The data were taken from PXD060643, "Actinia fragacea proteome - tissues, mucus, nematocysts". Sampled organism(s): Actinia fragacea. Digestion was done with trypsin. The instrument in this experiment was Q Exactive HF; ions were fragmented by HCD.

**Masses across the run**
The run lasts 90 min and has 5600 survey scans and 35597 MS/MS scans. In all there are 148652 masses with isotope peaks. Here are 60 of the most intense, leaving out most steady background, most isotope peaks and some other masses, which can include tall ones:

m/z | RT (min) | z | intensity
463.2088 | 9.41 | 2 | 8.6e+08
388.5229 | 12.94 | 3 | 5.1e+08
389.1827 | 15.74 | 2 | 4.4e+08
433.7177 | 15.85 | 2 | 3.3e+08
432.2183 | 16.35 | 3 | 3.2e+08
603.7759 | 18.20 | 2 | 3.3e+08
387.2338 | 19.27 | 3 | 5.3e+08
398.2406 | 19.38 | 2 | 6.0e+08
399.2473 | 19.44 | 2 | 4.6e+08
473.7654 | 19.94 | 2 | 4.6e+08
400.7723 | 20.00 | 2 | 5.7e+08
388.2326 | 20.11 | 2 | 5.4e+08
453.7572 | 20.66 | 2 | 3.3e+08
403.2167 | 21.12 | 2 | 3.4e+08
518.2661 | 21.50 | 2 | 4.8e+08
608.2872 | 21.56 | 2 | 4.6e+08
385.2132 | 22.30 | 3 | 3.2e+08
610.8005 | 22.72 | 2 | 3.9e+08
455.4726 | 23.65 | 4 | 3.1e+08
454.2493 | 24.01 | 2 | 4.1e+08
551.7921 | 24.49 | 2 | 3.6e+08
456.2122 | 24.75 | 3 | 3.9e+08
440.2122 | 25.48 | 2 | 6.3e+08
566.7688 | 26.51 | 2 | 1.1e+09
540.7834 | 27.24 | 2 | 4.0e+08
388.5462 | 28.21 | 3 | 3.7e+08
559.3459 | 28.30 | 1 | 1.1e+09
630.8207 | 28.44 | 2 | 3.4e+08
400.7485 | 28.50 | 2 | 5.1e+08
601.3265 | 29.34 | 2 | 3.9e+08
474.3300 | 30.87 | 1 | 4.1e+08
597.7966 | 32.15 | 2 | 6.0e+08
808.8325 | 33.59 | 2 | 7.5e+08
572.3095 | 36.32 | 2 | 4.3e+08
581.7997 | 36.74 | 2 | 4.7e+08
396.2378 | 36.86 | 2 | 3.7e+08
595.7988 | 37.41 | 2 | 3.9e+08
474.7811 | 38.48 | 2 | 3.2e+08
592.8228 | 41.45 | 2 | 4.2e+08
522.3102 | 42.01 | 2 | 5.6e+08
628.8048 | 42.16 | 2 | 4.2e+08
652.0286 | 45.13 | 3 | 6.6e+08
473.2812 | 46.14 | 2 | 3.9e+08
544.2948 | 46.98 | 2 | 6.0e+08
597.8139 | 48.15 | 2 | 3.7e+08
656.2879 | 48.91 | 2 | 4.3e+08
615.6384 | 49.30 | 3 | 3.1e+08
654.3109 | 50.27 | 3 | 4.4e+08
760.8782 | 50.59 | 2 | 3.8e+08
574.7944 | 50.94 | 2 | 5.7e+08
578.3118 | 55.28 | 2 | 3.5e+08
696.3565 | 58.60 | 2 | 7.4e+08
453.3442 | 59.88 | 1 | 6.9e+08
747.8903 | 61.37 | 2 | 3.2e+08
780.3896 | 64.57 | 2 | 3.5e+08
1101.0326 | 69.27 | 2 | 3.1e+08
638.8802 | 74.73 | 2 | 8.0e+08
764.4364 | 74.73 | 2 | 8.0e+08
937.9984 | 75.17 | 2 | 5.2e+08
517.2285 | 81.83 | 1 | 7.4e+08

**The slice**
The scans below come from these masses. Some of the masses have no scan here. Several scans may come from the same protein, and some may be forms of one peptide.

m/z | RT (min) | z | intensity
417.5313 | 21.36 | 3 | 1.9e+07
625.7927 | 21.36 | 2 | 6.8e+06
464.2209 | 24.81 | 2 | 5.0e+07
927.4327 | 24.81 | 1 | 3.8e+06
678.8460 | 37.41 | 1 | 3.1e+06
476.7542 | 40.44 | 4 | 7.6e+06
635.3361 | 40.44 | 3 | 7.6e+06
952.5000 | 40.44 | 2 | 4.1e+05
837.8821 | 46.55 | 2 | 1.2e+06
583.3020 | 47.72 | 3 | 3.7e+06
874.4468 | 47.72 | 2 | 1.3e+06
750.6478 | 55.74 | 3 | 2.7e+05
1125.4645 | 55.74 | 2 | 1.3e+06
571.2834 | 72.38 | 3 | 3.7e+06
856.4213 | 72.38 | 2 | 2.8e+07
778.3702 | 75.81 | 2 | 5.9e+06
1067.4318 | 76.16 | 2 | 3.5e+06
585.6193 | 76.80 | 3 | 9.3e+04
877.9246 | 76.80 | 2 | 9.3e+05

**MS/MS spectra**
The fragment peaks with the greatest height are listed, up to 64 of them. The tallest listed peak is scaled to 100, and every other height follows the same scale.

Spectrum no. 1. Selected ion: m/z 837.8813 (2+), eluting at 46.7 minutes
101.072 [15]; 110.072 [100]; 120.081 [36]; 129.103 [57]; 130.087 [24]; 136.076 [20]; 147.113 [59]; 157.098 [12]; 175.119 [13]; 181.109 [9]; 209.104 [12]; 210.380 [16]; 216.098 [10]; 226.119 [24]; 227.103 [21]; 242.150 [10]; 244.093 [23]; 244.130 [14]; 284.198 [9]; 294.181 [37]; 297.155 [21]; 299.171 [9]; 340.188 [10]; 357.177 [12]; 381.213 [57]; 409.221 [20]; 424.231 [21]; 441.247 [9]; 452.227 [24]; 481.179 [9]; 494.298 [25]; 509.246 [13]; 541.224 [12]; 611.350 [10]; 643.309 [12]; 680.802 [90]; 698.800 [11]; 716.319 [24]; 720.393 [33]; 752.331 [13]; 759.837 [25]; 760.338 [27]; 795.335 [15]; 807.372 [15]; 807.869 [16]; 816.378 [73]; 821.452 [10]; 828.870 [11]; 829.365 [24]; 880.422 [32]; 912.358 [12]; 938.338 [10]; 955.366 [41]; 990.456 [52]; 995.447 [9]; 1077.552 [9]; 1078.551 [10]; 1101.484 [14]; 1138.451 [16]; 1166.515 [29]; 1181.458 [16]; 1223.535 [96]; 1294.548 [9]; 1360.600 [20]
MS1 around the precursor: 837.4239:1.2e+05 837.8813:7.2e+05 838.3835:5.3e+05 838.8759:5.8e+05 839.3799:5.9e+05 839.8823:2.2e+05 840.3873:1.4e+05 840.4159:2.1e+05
Annotated peaks: y1 +K = 147.113 | y2 +F = 294.181 | y3 +S = 381.213 | y4 +L = 494.298 | y6 +PE = 720.393 | y7 +C[Carbamidomethyl] = 880.422 | y8 +D = 995.447 | y10 +GN = 1166.515 | y11 +G = 1223.535 | y12 +H = 1360.600 | y12^2 = 680.802 | y13^2 +A = 716.319 | y14^2 +S = 759.837 | b1 +[Carbamyl]-L = 157.098 | b2 +S = 244.130 | b4 +AH = 452.227 | b5 +G = 509.246 | b8 +GND = 795.335 | b9 +C[Carbamidomethyl] = 955.366 | b11 +PE = 1181.458 | b12 +L = 1294.548 | y1-17 = 130.087 | b2-18 = 226.119 | b3-18 = 297.155 | b9-17 = 938.338 | a1 = 129.103 | a4 = 424.231 | precursor-18^2 = 828.870 | precursor-17^2 = 829.365 | int AH-28 = 181.109 | int AH = 209.104 | int PE = 227.103 | int PEL = 340.188 | imm. H = 110.072 | imm. F = 120.081 | y14^2+i = 760.338
Best hit: [Carbamyl]-LSAHGGNDC[Carbamidomethyl]PELSFK
Match confidence: 80%
Other candidates: anything else 20%
From: Hemicentin-1-like (LOC116297261, A0A6P8I0R0, Actinia tenebrosa), if the peptide is right

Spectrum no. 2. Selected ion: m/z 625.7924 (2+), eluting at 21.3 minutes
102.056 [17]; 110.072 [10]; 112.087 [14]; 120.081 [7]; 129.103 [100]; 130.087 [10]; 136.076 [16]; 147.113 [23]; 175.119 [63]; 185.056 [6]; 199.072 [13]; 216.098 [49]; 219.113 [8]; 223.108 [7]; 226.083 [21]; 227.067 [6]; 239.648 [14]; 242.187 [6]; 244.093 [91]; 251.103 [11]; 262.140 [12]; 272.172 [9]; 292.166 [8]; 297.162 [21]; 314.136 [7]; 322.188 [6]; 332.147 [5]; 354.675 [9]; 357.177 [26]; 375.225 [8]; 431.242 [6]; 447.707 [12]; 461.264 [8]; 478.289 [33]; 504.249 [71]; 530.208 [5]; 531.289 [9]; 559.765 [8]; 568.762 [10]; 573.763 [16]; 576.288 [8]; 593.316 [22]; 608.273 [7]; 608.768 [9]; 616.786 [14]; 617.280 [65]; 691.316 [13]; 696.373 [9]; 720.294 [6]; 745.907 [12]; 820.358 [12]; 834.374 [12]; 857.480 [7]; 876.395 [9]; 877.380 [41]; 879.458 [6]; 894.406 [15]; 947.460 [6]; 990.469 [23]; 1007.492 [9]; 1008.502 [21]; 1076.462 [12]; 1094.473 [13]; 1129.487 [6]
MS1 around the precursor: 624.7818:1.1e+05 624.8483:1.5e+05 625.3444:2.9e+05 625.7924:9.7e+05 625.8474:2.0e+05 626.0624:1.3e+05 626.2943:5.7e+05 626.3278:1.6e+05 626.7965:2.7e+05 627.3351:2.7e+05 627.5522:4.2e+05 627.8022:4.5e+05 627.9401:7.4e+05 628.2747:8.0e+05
Annotated peaks: y1 +R = 175.119 | y3 +FR = 478.289 | y4 +D = 593.316 | y5^2 +D = 354.675 | y7 +GE = 894.406 | y7^2 = 447.707 | y8 +L = 1007.492 | y8^2 = 504.249 | b2 +NE = 244.093 | b3 +L = 357.177 | b9 = 1076.462 | y3-17 = 461.264 | y4-17 = 576.288 | y5-17 = 691.316 | y6-17 = 820.358 | y7-18 = 876.395 | y7-17 = 877.380 | y8-17 = 990.469 | y9-18^2 = 559.765 | b2-18 = 226.083 | b2-17 = 227.067 | a2 = 216.098 | precursor-18^2 = 616.786 | precursor-17^2 = 617.280 | imm. E = 102.056 | imm. R-17 = 112.087 | imm. F = 120.081
Best hit: NELGEDDFRR
Match confidence: 99%
From: Hemicentin-1-like (LOC116297261, A0A6P8I0R0, Actinia tenebrosa)

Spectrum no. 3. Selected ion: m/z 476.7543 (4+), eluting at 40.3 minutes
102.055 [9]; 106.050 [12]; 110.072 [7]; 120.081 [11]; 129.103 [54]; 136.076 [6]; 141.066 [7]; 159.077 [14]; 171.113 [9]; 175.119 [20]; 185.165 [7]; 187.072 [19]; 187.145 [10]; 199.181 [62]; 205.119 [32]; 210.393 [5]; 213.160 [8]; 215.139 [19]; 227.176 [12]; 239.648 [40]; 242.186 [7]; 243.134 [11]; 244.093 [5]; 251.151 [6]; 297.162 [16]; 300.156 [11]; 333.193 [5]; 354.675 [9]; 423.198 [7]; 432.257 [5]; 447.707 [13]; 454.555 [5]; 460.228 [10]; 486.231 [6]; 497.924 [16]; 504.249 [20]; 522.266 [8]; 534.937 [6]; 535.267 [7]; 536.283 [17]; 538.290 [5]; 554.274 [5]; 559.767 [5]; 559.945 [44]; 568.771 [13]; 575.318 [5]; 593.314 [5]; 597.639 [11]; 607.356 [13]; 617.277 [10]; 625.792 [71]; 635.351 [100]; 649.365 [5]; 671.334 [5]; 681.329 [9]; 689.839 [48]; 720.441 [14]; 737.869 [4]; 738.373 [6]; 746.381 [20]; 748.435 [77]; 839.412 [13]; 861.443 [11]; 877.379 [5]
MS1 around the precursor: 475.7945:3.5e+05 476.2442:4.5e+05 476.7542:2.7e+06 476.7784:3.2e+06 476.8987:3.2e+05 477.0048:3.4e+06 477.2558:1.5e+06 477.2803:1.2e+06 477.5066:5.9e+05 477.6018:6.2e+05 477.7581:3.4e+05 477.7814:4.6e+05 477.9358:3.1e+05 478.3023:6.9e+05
Against scan 2, the neutral mass is about 653.42 Da heavier. Shared peaks include that scan's y1, y4, y5^2, y7^2 and y8^2.
Annotated peaks: y1 +R = 175.119 | y3^2 +FR = 239.648 | y4 +D = 593.314 | y4^2 = 297.162 | y5^2 +D = 354.675 | y7^2 +GE = 447.707 | y8^2 +L = 504.249 | y9^2 +E = 568.771 | y10^2 +N = 625.792 | y11^2 +K = 689.839 | y11^3 = 460.228 | y12^2 +I = 746.381 | y12^3 = 497.924 | y14^2 +GE = 839.412 | y14^3 = 559.945 | y15^3 +I = 597.639 | b2 +II = 227.176 | y7-17 = 877.379 | y9-18^2 = 559.767 | y10-17^2 = 617.277 | y11-17^2 = 681.329 | y12-17^2 = 737.869 | a2 = 199.181 | int GE-28 = 159.077 | int IG = 171.113 | int GE = 187.072 | int EI-28 = 215.139 | int IK = 242.186 | int EI = 243.134 | int NE = 244.093 | int IGE = 300.156 | imm. E = 102.055 | imm. F = 120.081 | y12-17^2+i = 738.373
Best hit: IIGEIKNELGEDDFRR
Match confidence: 99%
From: Hemicentin-1-like (LOC116297261, A0A6P8I0R0, Actinia tenebrosa)

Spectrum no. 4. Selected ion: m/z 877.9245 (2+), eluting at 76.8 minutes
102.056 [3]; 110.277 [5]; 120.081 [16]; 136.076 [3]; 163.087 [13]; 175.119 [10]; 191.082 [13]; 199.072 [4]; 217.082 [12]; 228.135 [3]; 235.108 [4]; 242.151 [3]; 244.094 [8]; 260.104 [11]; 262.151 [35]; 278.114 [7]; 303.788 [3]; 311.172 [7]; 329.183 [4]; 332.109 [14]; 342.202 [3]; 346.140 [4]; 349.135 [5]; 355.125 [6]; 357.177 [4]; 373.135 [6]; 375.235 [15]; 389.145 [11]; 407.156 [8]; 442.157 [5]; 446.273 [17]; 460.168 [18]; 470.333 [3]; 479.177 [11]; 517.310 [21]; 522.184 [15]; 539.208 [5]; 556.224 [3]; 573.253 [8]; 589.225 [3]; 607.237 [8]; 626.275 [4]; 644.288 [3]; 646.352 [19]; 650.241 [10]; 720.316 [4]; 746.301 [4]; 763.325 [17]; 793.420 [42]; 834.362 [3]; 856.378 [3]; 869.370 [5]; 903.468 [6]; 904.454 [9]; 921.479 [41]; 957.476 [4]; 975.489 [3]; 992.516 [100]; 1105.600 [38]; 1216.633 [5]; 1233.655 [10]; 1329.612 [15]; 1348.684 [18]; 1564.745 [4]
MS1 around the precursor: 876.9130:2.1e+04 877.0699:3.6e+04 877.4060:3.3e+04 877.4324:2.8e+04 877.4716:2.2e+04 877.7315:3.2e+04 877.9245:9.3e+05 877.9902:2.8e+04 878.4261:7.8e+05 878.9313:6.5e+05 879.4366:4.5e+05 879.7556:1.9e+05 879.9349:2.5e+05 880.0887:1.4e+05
Annotated peaks: y1 +R = 175.119 | y2 +S = 262.151 | y3 +I = 375.235 | y4 +A = 446.273 | y5 +A = 517.310 | y6 +E = 646.352 | y7 +F = 793.420 | y8 +Q = 921.479 | y9 +A = 992.516 | y10 +L = 1105.600 | y11 +Q = 1233.655 | y12 +D = 1348.684 | b1 +[Carbamyl]-F = 191.082 | b2 +S = 278.114 | b3 +E = 407.156 | b4 +D = 522.184 | b5 +Q = 650.241 | b6 +L = 763.325 | b7 +A = 834.362 | y8-18 = 903.468 | y8-17 = 904.454 | y9-17 = 975.489 | y11-17 = 1216.633 | b2-18 = 260.104 | b3-18 = 389.145 | b6-17 = 746.301 | a1 = 163.087 | int SE-18 = 199.072 | int SE = 217.082 | int QL = 242.151 | int DQ = 244.094 | int SED = 332.109 | int EDQ-18 = 355.125 | int DQL = 357.177 | int EDQ = 373.135 | int SEDQ = 460.168 | imm. E = 102.056 | imm. F = 120.081
Best hit: [Carbamyl]-FSEDQLAQFEAAISR
Match confidence: 85%
Other candidates: anything else 15%
From: Hemicentin-1-like (LOC116297261, A0A6P8I0R0, Actinia tenebrosa)

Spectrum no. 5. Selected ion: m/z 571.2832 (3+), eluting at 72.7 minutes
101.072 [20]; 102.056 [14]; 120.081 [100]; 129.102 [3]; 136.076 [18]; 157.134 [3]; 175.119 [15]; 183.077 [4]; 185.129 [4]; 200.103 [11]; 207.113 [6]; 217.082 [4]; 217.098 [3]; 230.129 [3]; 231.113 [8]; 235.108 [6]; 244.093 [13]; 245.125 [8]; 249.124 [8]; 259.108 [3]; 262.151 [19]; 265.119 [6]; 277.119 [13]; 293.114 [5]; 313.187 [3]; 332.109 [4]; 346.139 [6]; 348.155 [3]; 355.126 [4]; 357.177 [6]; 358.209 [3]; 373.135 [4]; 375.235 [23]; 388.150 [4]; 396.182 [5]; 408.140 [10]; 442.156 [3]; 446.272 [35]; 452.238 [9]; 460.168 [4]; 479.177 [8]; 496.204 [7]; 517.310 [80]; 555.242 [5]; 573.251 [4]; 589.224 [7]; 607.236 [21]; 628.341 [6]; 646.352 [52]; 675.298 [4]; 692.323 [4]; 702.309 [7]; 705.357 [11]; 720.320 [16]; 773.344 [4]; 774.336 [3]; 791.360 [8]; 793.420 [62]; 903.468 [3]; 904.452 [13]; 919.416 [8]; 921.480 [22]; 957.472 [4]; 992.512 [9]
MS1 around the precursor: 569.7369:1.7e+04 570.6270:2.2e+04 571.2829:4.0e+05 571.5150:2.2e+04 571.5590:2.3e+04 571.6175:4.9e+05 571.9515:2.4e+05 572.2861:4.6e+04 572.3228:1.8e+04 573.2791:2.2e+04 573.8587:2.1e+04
Against scan 4, this peptide measures about 43.01 Da lighter. The peaks in common include scan 4's y2, y3, y4, y5, y6, y7, y8 and y9. Moved by the same mass: that scan's b2 to 235.108, b4 to 479.177, b5 to 607.236, b6 to 720.320, b7 to 791.360.
Annotated peaks: y1 +R = 175.119 | y2 +S = 262.151 | y3 +I = 375.235 | y4 +A = 446.272 | y5 +A = 517.310 | y6 +E = 646.352 | y7 +F = 793.420 | y8 +Q = 921.480 | y9 +A = 992.512 | b2 +FS = 235.108 | b4 +ED = 479.177 | b5 +Q = 607.236 | b6 +L = 720.320 | b7 +A = 791.360 | b8 +Q = 919.416 | y2-17 = 245.125 | y3-17 = 358.209 | y6-18 = 628.341 | y8-18 = 903.468 | y8-17 = 904.452 | y8-18^2 = 452.238 | b2-18 = 217.098 | b3-18 = 346.139 | b5-18 = 589.224 | b6-18 = 702.309 | b7-18 = 773.344 | b7-17 = 774.336 | a2 = 207.113 | a6 = 692.323 | int LA-28 = 157.134 | int LA = 185.129 | int AQ = 200.103 | int SE = 217.082 | int DQ = 244.093 | int FE-28 = 249.124 | int FE-18 = 259.108 | int FE = 277.119 | int QLA = 313.187 | int SED = 332.109 | int FEA = 348.155 | int EDQ-18 = 355.126 | int DQL = 357.177 | int EDQ = 373.135 | int SEDQ = 460.168 | imm. Q = 101.072 | imm. E = 102.056 | imm. F = 120.081
Best hit: FSEDQLAQFEAAISR
Match confidence: 99%
From: Hemicentin-1-like (LOC116297261, A0A6P8I0R0, Actinia tenebrosa)

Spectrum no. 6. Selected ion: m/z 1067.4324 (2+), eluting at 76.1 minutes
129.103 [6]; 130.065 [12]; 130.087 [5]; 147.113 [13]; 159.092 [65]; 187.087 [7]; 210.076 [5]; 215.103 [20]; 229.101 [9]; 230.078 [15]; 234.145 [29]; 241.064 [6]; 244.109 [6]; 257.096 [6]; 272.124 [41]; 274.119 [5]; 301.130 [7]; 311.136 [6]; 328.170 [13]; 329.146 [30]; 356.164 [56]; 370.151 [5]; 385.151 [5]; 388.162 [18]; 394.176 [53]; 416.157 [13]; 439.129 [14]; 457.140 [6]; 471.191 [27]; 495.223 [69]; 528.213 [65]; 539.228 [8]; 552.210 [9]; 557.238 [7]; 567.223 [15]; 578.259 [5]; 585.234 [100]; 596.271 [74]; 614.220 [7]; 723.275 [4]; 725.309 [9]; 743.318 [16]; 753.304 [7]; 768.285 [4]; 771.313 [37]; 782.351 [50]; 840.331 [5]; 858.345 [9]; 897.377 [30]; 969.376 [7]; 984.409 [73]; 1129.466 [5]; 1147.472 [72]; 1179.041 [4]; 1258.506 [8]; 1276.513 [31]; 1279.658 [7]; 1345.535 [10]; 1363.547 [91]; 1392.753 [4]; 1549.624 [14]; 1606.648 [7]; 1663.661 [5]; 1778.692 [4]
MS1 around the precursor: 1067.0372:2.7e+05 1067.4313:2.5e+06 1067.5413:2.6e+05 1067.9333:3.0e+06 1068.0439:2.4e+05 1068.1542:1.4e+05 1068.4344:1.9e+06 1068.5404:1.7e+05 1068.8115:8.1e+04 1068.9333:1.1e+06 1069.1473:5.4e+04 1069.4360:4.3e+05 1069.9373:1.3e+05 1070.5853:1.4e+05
Annotated peaks: y1 +K = 147.113 | y2 +S = 234.145 | y3 +C[Carbamidomethyl] = 394.176 | y4 +T = 495.223 | y5 +T = 596.271 | y6 +W = 782.351 | y7 +D = 897.377 | y8 +S = 984.409 | y9 +Y = 1147.472 | y10 +E = 1276.513 | y11 +S = 1363.547 | y12 +W = 1549.624 | y13 +G = 1606.648 | y14 +G = 1663.661 | y15 +D = 1778.692 | b2 +C[Pyro-carbamidomethyl]I = 257.096 | b3 +V = 356.164 | b4 +D = 471.191 | b5 +G = 528.213 | b6 +G = 585.234 | b7 +W = 771.313 | b8 +S = 858.345 | y1-18 = 129.103 | y1-17 = 130.087 | y5-18 = 578.259 | y9-18 = 1129.466 | y10-18 = 1258.506 | y11-18 = 1345.535 | b6-18 = 567.223 | b7-18 = 753.304 | b8-18 = 840.331 | b9-18 = 969.376 | a2 = 229.101 | a3 = 328.170 | a6 = 557.238 | a7 = 743.318 | int VD = 215.103 | int DGG = 230.078 | int GW = 244.109 | int VDG = 272.124 | int WS = 274.119 | int GGW = 301.130 | int VDGG = 329.146 | int GGWS = 388.162 | int DGGW = 416.157 | int YSDW = 552.210 | imm. W = 159.092
Best hit: C[Pyro-carbamidomethyl]IVDGGWSEYSDWTTC[Carbamidomethyl]SK
Match confidence: 75%
Other candidates: anything else 25%
From: Hemicentin-1-like (LOC116297261, A0A6P8I0R0, Actinia tenebrosa), if the peptide is right

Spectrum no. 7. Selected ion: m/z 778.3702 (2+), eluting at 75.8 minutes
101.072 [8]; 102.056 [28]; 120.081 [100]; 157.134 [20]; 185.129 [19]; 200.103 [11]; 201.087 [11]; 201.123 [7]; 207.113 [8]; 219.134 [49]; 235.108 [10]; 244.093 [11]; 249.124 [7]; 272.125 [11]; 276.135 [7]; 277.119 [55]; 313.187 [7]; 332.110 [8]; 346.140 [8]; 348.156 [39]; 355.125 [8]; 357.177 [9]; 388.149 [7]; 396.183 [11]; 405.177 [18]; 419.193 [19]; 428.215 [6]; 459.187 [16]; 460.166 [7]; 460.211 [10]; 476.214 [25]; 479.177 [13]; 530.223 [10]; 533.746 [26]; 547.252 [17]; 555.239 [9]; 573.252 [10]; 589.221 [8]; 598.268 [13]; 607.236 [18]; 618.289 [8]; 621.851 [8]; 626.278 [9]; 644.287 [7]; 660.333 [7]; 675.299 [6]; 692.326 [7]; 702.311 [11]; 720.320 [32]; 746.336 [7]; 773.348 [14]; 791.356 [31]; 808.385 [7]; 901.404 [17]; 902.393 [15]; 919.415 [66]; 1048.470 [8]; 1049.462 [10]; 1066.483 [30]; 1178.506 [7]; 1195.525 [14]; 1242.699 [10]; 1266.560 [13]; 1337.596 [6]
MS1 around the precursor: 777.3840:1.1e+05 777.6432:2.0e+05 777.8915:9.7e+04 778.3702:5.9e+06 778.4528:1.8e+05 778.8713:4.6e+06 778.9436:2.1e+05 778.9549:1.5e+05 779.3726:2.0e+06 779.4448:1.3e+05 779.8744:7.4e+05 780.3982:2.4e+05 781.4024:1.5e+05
Compared with scan 5, this peptide measures about 156.10 Da lighter. Recurring here: scan 5's b2, b4, b5, b6, b7 and b8. Moved by the same mass: scan 5's y3 to 219.134 (y2 here).
Annotated peaks: y2 +IS = 219.134 | b2 +FS = 235.108 | b4 +ED = 479.177 | b5 +Q = 607.236 | b6 +L = 720.320 | b7 +A = 791.356 | b8 +Q = 919.415 | b9 +F = 1066.483 | b10 +E = 1195.525 | b11 +A = 1266.560 | b12 +A = 1337.596 | y2-18 = 201.123 | b3-18 = 346.140 | b5-18 = 589.221 | b6-18 = 702.311 | b7-18 = 773.348 | b8-18 = 901.404 | b8-17 = 902.393 | b9-18 = 1048.470 | b9-17 = 1049.462 | b10-17 = 1178.506 | a2 = 207.113 | a6 = 692.326 | int LA-28 = 157.134 | int LA = 185.129 | int AQ = 200.103 | int EA = 201.087 | int DQ = 244.093 | int FE-28 = 249.124 | int EAA = 272.125 | int QF = 276.135 | int FE = 277.119 | int QLA = 313.187 | int SED = 332.110 | int FEA = 348.156 | int DQL = 357.177 | int QFE = 405.177 | int FEAA = 419.193 | int DQLA = 428.215 | int SEDQ = 460.166 | int AQFE = 476.214 | imm. Q = 101.072 | imm. E = 102.056 | imm. F = 120.081
Best hit: FSEDQLAQFEAAIS
Match confidence: 99%
From: Hemicentin-1-like (LOC116297261, A0A6P8I0R0, Actinia tenebrosa)

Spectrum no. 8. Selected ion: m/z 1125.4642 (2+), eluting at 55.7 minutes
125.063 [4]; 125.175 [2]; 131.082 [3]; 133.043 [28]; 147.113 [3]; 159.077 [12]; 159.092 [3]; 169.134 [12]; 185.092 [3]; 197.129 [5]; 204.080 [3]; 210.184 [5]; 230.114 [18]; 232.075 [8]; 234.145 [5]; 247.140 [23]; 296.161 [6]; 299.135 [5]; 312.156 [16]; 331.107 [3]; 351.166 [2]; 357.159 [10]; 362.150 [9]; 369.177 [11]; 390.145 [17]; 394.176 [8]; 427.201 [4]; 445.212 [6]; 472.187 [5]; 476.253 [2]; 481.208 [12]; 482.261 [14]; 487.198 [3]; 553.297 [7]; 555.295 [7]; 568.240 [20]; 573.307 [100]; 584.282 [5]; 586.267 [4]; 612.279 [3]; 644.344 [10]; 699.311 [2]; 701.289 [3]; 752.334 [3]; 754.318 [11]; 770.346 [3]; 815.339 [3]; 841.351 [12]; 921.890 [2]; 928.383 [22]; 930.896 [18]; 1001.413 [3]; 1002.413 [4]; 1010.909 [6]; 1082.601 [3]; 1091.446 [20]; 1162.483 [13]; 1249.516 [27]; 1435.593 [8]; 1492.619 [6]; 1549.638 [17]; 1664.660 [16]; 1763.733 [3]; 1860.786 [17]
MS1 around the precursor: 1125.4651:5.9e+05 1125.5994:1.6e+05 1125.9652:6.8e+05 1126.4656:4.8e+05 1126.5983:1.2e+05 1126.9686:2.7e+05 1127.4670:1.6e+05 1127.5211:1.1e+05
Annotated peaks: y1 +K = 147.113 | y2 +S = 234.145 | y3 +C[Carbamidomethyl] = 394.176 | y4 +S = 481.208 | y5 +S = 568.240 | y6 +W = 754.318 | y7 +S = 841.351 | y8 +S = 928.383 | y9 +Y = 1091.446 | y10 +A = 1162.483 | y11 +S = 1249.516 | y12 +W = 1435.593 | y13 +G = 1492.619 | y14 +G = 1549.638 | y15 +D = 1664.660 | y16 +V = 1763.733 | y17 +P = 1860.786 | y17^2 = 930.896 | y18^2 +C[Carbamidomethyl] = 1010.909 | b2 +SA = 159.077 | b3 +A = 230.114 | b4 +C[Carbamidomethyl] = 390.145 | b5 +P = 487.198 | b6 +V = 586.267 | b7 +D = 701.289 | b9 +GG = 815.339 | b10 +W = 1001.413 | y17-18^2 = 921.890 | a2 = 131.082 | a4 = 362.150 | int PV-28 = 169.134 | int PV = 197.129 | int AC[Carbamidomethyl]-28 = 204.080 | int AC[Carbamidomethyl] = 232.075 | int PVD = 312.156 | int C[Carbamidomethyl]PV = 357.159 | int PVDG = 369.177 | int C[Carbamidomethyl]PVD = 472.187 | int PVDGGW = 612.279 | imm. C(cam) = 133.043 | imm. W = 159.092
Best hit: SAAC[Carbamidomethyl]PVDGGWSAYSSWSSC[Carbamidomethyl]SK
Match confidence: 99%
From: Hemicentin-1-like (LOC116297261, A0A6P8I0R0, Actinia tenebrosa)

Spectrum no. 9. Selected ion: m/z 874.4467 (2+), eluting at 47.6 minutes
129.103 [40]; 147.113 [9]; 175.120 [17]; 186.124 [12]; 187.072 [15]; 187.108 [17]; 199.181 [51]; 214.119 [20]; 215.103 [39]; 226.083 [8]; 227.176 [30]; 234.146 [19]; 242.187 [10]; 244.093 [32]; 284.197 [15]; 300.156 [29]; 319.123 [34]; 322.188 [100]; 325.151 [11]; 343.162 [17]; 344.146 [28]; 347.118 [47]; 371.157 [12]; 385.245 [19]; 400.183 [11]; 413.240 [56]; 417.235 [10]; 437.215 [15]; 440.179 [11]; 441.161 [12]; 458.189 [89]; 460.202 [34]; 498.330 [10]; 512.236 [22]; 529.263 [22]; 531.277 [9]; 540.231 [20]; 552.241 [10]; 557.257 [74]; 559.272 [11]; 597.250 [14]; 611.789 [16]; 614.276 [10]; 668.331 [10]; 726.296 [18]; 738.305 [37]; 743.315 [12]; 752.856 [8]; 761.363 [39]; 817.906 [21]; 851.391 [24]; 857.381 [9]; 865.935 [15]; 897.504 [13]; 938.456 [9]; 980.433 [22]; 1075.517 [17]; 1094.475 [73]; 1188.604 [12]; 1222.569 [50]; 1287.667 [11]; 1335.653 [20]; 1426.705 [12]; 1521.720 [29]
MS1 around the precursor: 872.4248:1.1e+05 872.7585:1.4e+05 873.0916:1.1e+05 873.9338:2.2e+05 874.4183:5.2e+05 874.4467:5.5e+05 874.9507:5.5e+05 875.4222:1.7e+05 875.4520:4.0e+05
Compared with scan 3, this peptide measures about 156.11 Da lighter. Recurring here: scan 3's b2 and y1. Moved by the same mass, divided by the ion's charge: that scan's y4 to 437.215 (y3 here), y11^2 to 611.789 (y10^2 here), y12^2 to 668.331 (y11^2 here), y14^2 to 761.363 (y13^2 here).
Annotated peaks: y1 +R = 175.120 | y2 +F = 322.188 | y3 +D = 437.215 | y4 +D = 552.241 | y6 +GE = 738.305 | y7 +L = 851.391 | y8 +E = 980.433 | y9 +N = 1094.475 | y10 +K = 1222.569 | y10^2 = 611.789 | y11 +I = 1335.653 | y11^2 = 668.331 | y13 +GE = 1521.720 | y13^2 = 761.363 | y14^2 +I = 817.906 | b2 +II = 227.176 | b3 +G = 284.197 | b4 +E = 413.240 | b8 = 897.504 | b13 = 1426.705 | y13-17^2 = 752.856 | a2 = 199.181 | a4 = 385.245 | precursor-17^2 = 865.935 | int GE = 187.072 | int NE-18 = 226.083 | int IK = 242.187 | int NE = 244.093 | int IGE = 300.156
Best hit: IIGEIKNELGEDDFR
Match confidence: 99%
From: Hemicentin-1-like (LOC116297261, A0A6P8I0R0, Actinia tenebrosa)

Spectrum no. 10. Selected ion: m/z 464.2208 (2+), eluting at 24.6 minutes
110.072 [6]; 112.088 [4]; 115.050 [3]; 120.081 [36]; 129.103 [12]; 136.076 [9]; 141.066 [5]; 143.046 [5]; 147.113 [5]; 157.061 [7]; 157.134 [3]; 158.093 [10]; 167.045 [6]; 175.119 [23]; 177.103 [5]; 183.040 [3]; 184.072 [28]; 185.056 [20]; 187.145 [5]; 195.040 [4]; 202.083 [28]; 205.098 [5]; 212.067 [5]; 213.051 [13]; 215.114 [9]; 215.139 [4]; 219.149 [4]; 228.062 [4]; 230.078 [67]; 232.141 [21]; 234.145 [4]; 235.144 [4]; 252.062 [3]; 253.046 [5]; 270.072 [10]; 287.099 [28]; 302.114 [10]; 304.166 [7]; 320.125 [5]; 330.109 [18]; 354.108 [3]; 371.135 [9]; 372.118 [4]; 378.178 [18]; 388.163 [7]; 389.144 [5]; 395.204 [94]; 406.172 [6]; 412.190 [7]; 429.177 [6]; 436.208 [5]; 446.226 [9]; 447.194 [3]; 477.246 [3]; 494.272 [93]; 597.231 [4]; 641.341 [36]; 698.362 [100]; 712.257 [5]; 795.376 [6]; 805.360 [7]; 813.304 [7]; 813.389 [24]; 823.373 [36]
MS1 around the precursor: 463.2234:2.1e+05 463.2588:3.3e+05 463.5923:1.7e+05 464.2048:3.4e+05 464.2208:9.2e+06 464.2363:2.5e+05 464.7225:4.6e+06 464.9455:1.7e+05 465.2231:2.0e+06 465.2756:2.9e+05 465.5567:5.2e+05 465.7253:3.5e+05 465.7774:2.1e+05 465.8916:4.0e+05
Annotated peaks: y1 +R = 175.119 | y2 +G = 232.141 | y3 +Y = 395.204 | y4 +V = 494.272 | y5 +F = 641.341 | y6 +G = 698.362 | y7 +D = 813.389 | b2 +ND = 230.078 | b3 +G = 287.099 | y1-17 = 158.093 | y2-17 = 215.114 | y3-17 = 378.178 | y4-17 = 477.246 | y7-18 = 795.376 | b2-18 = 212.067 | b2-17 = 213.051 | b3-17 = 270.072 | a2 = 202.083 | int GF-28 = 177.103 | int GF = 205.098 | int GFV = 304.166 | int DGF = 320.125 | imm. R-17 = 112.088 | imm. F = 120.081 | imm. Y = 136.076
Best hit: NDGFVYGR
Match confidence: 99%
From: Hemicentin-1-like (LOC116297261, A0A6P8I0R0, Actinia tenebrosa)

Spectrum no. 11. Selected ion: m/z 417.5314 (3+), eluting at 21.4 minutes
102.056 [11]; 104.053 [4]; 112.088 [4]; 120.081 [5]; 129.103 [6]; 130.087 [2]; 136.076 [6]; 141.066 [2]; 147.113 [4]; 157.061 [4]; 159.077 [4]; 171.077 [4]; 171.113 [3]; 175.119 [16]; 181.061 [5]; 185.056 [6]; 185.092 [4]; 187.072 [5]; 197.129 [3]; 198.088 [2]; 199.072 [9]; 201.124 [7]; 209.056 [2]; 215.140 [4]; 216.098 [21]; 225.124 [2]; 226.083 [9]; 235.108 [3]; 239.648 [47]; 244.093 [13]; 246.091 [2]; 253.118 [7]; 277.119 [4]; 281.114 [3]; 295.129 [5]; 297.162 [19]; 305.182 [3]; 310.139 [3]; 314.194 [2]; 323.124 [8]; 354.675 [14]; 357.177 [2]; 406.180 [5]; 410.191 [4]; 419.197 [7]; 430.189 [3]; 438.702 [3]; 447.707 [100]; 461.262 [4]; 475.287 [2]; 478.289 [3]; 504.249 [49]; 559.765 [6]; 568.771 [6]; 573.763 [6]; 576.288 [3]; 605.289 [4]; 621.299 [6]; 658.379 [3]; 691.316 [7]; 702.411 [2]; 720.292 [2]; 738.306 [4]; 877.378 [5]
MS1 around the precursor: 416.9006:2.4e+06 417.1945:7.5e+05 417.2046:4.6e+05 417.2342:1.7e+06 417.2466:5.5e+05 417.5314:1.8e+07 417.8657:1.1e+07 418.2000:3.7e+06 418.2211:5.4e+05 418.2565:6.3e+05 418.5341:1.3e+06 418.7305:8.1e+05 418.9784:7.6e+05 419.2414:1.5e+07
Same neutral mass as scan 2, in a different charge state and at about the same time. Recurring here: scan 2's b2, b3, y1, y3, y5^2, y7^2 and y8^2.
Annotated peaks: y1 +R = 175.119 | y3 +FR = 478.289 | y3^2 = 239.648 | y4^2 +D = 297.162 | y5^2 +D = 354.675 | y6^2 +E = 419.197 | y7^2 +G = 447.707 | y8^2 +L = 504.249 | y9^2 +E = 568.771 | b2 +NE = 244.093 | b3 +L = 357.177 | y2-17 = 314.194 | y3-17 = 461.262 | y4-17 = 576.288 | y5-17 = 691.316 | y6-18^2 = 410.191 | y7-17 = 877.378 | y7-18^2 = 438.702 | y9-18^2 = 559.765 | b2-18 = 226.083 | a2 = 216.098 | int GE-28 = 159.077 | int LG = 171.113 | int GE = 187.072 | imm. E = 102.056 | imm. R-17 = 112.088 | imm. F = 120.081
Best hit: NELGEDDFRR
Match confidence: 99%
From: Hemicentin-1-like (LOC116297261, A0A6P8I0R0, Actinia tenebrosa)

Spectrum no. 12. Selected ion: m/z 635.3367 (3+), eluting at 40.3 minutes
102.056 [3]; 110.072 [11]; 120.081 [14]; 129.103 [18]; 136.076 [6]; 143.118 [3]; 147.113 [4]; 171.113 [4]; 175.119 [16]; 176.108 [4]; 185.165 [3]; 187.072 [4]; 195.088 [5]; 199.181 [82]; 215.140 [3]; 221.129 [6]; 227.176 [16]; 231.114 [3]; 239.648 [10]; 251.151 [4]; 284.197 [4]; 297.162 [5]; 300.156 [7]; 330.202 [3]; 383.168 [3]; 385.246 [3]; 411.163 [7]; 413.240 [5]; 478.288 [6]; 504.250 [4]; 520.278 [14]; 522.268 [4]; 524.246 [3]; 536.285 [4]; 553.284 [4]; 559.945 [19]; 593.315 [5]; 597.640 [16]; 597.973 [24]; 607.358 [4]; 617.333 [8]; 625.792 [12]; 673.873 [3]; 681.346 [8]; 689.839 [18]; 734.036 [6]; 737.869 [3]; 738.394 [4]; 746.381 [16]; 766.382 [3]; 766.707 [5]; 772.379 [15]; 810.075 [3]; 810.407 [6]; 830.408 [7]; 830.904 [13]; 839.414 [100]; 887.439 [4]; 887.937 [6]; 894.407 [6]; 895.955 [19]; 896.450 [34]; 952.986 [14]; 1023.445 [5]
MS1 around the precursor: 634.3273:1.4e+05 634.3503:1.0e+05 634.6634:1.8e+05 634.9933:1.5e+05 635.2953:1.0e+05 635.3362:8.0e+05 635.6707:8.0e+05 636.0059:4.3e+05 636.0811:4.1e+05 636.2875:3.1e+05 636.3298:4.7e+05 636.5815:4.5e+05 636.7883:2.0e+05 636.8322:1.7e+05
The same neutral mass as scan 3, at another charge and at about the same time. Recurring here: scan 3's y4^2, y8^2, y10^2, y11^2, y12^2, y14^2, y14^3 and y15^3.
Annotated peaks: y1 +R = 175.119 | y3 +FR = 478.288 | y3^2 = 239.648 | y4 +D = 593.315 | y4^2 = 297.162 | y7 +GED = 894.407 | y8^2 +L = 504.250 | y10^2 +NE = 625.792 | y11^2 +K = 689.839 | y12^2 +I = 746.381 | y14^2 +GE = 839.414 | y14^3 = 559.945 | y15^2 +I = 895.955 | y15^3 = 597.640 | b2 +II = 227.176 | b3 +G = 284.197 | b4 +E = 413.240 | y12-17^2 = 737.869 | y14-18^2 = 830.408 | y14-17^2 = 830.904 | y15-17^2 = 887.439 | a2 = 199.181 | a4 = 385.246 | int IG-28 = 143.118 | int IG = 171.113 | int GE = 187.072 | int IGE = 300.156 | imm. E = 102.056 | imm. F = 120.081 | y15^3+i = 597.973 | y15-17^2+i = 887.937 | y15^2+i = 896.450
Best hit: IIGEIKNELGEDDFRR
Match confidence: 99%
From: Hemicentin-1-like (LOC116297261, A0A6P8I0R0, Actinia tenebrosa)

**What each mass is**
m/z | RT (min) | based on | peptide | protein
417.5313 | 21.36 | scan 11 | NELGEDDFRR | Hemicentin-1-like (A0A6P8I0R0)
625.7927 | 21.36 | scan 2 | NELGEDDFRR | Hemicentin-1-like (A0A6P8I0R0)
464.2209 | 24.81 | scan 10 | NDGFVYGR | Hemicentin-1-like (A0A6P8I0R0)
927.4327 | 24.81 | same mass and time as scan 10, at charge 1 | NDGFVYGR | Hemicentin-1-like (A0A6P8I0R0)
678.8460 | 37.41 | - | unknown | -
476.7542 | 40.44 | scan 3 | IIGEIKNELGEDDFRR | Hemicentin-1-like (A0A6P8I0R0)
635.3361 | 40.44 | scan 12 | IIGEIKNELGEDDFRR | Hemicentin-1-like (A0A6P8I0R0)
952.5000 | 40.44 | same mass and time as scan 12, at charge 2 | IIGEIKNELGEDDFRR | Hemicentin-1-like (A0A6P8I0R0)
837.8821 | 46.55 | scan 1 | [Carbamyl]-LSAHGGNDC[Carbamidomethyl]PELSFK (uncertain) | Hemicentin-1-like (A0A6P8I0R0), if the peptide is right
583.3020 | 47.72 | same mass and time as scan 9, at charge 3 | IIGEIKNELGEDDFR | Hemicentin-1-like (A0A6P8I0R0)
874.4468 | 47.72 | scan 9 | IIGEIKNELGEDDFR | Hemicentin-1-like (A0A6P8I0R0)
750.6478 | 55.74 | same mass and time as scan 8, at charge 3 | SAAC[Carbamidomethyl]PVDGGWSAYSSWSSC[Carbamidomethyl]SK | Hemicentin-1-like (A0A6P8I0R0)
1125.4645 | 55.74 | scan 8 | SAAC[Carbamidomethyl]PVDGGWSAYSSWSSC[Carbamidomethyl]SK | Hemicentin-1-like (A0A6P8I0R0)
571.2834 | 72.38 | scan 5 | FSEDQLAQFEAAISR | Hemicentin-1-like (A0A6P8I0R0)
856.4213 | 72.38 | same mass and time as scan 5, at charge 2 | FSEDQLAQFEAAISR | Hemicentin-1-like (A0A6P8I0R0)
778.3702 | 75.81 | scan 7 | FSEDQLAQFEAAIS | Hemicentin-1-like (A0A6P8I0R0)
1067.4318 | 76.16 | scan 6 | C[Pyro-carbamidomethyl]IVDGGWSEYSDWTTC[Carbamidomethyl]SK (uncertain) | Hemicentin-1-like (A0A6P8I0R0), if the peptide is right
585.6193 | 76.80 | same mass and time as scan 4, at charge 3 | [Carbamyl]-FSEDQLAQFEAAISR | Hemicentin-1-like (A0A6P8I0R0)
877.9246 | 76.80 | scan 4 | [Carbamyl]-FSEDQLAQFEAAISR | Hemicentin-1-like (A0A6P8I0R0)

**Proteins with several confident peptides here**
- Scans 2, 3, 4, 5, 7, 8, 9, 10, 11 and 12: 7 peptides of Hemicentin-1-like (LOC116297261, A0A6P8I0R0, Actinia tenebrosa). These scans cover residues 278-298, 519-526, 546-561 and 622-636 of its 1064 residues. Scans 1 and 6 may belong here too.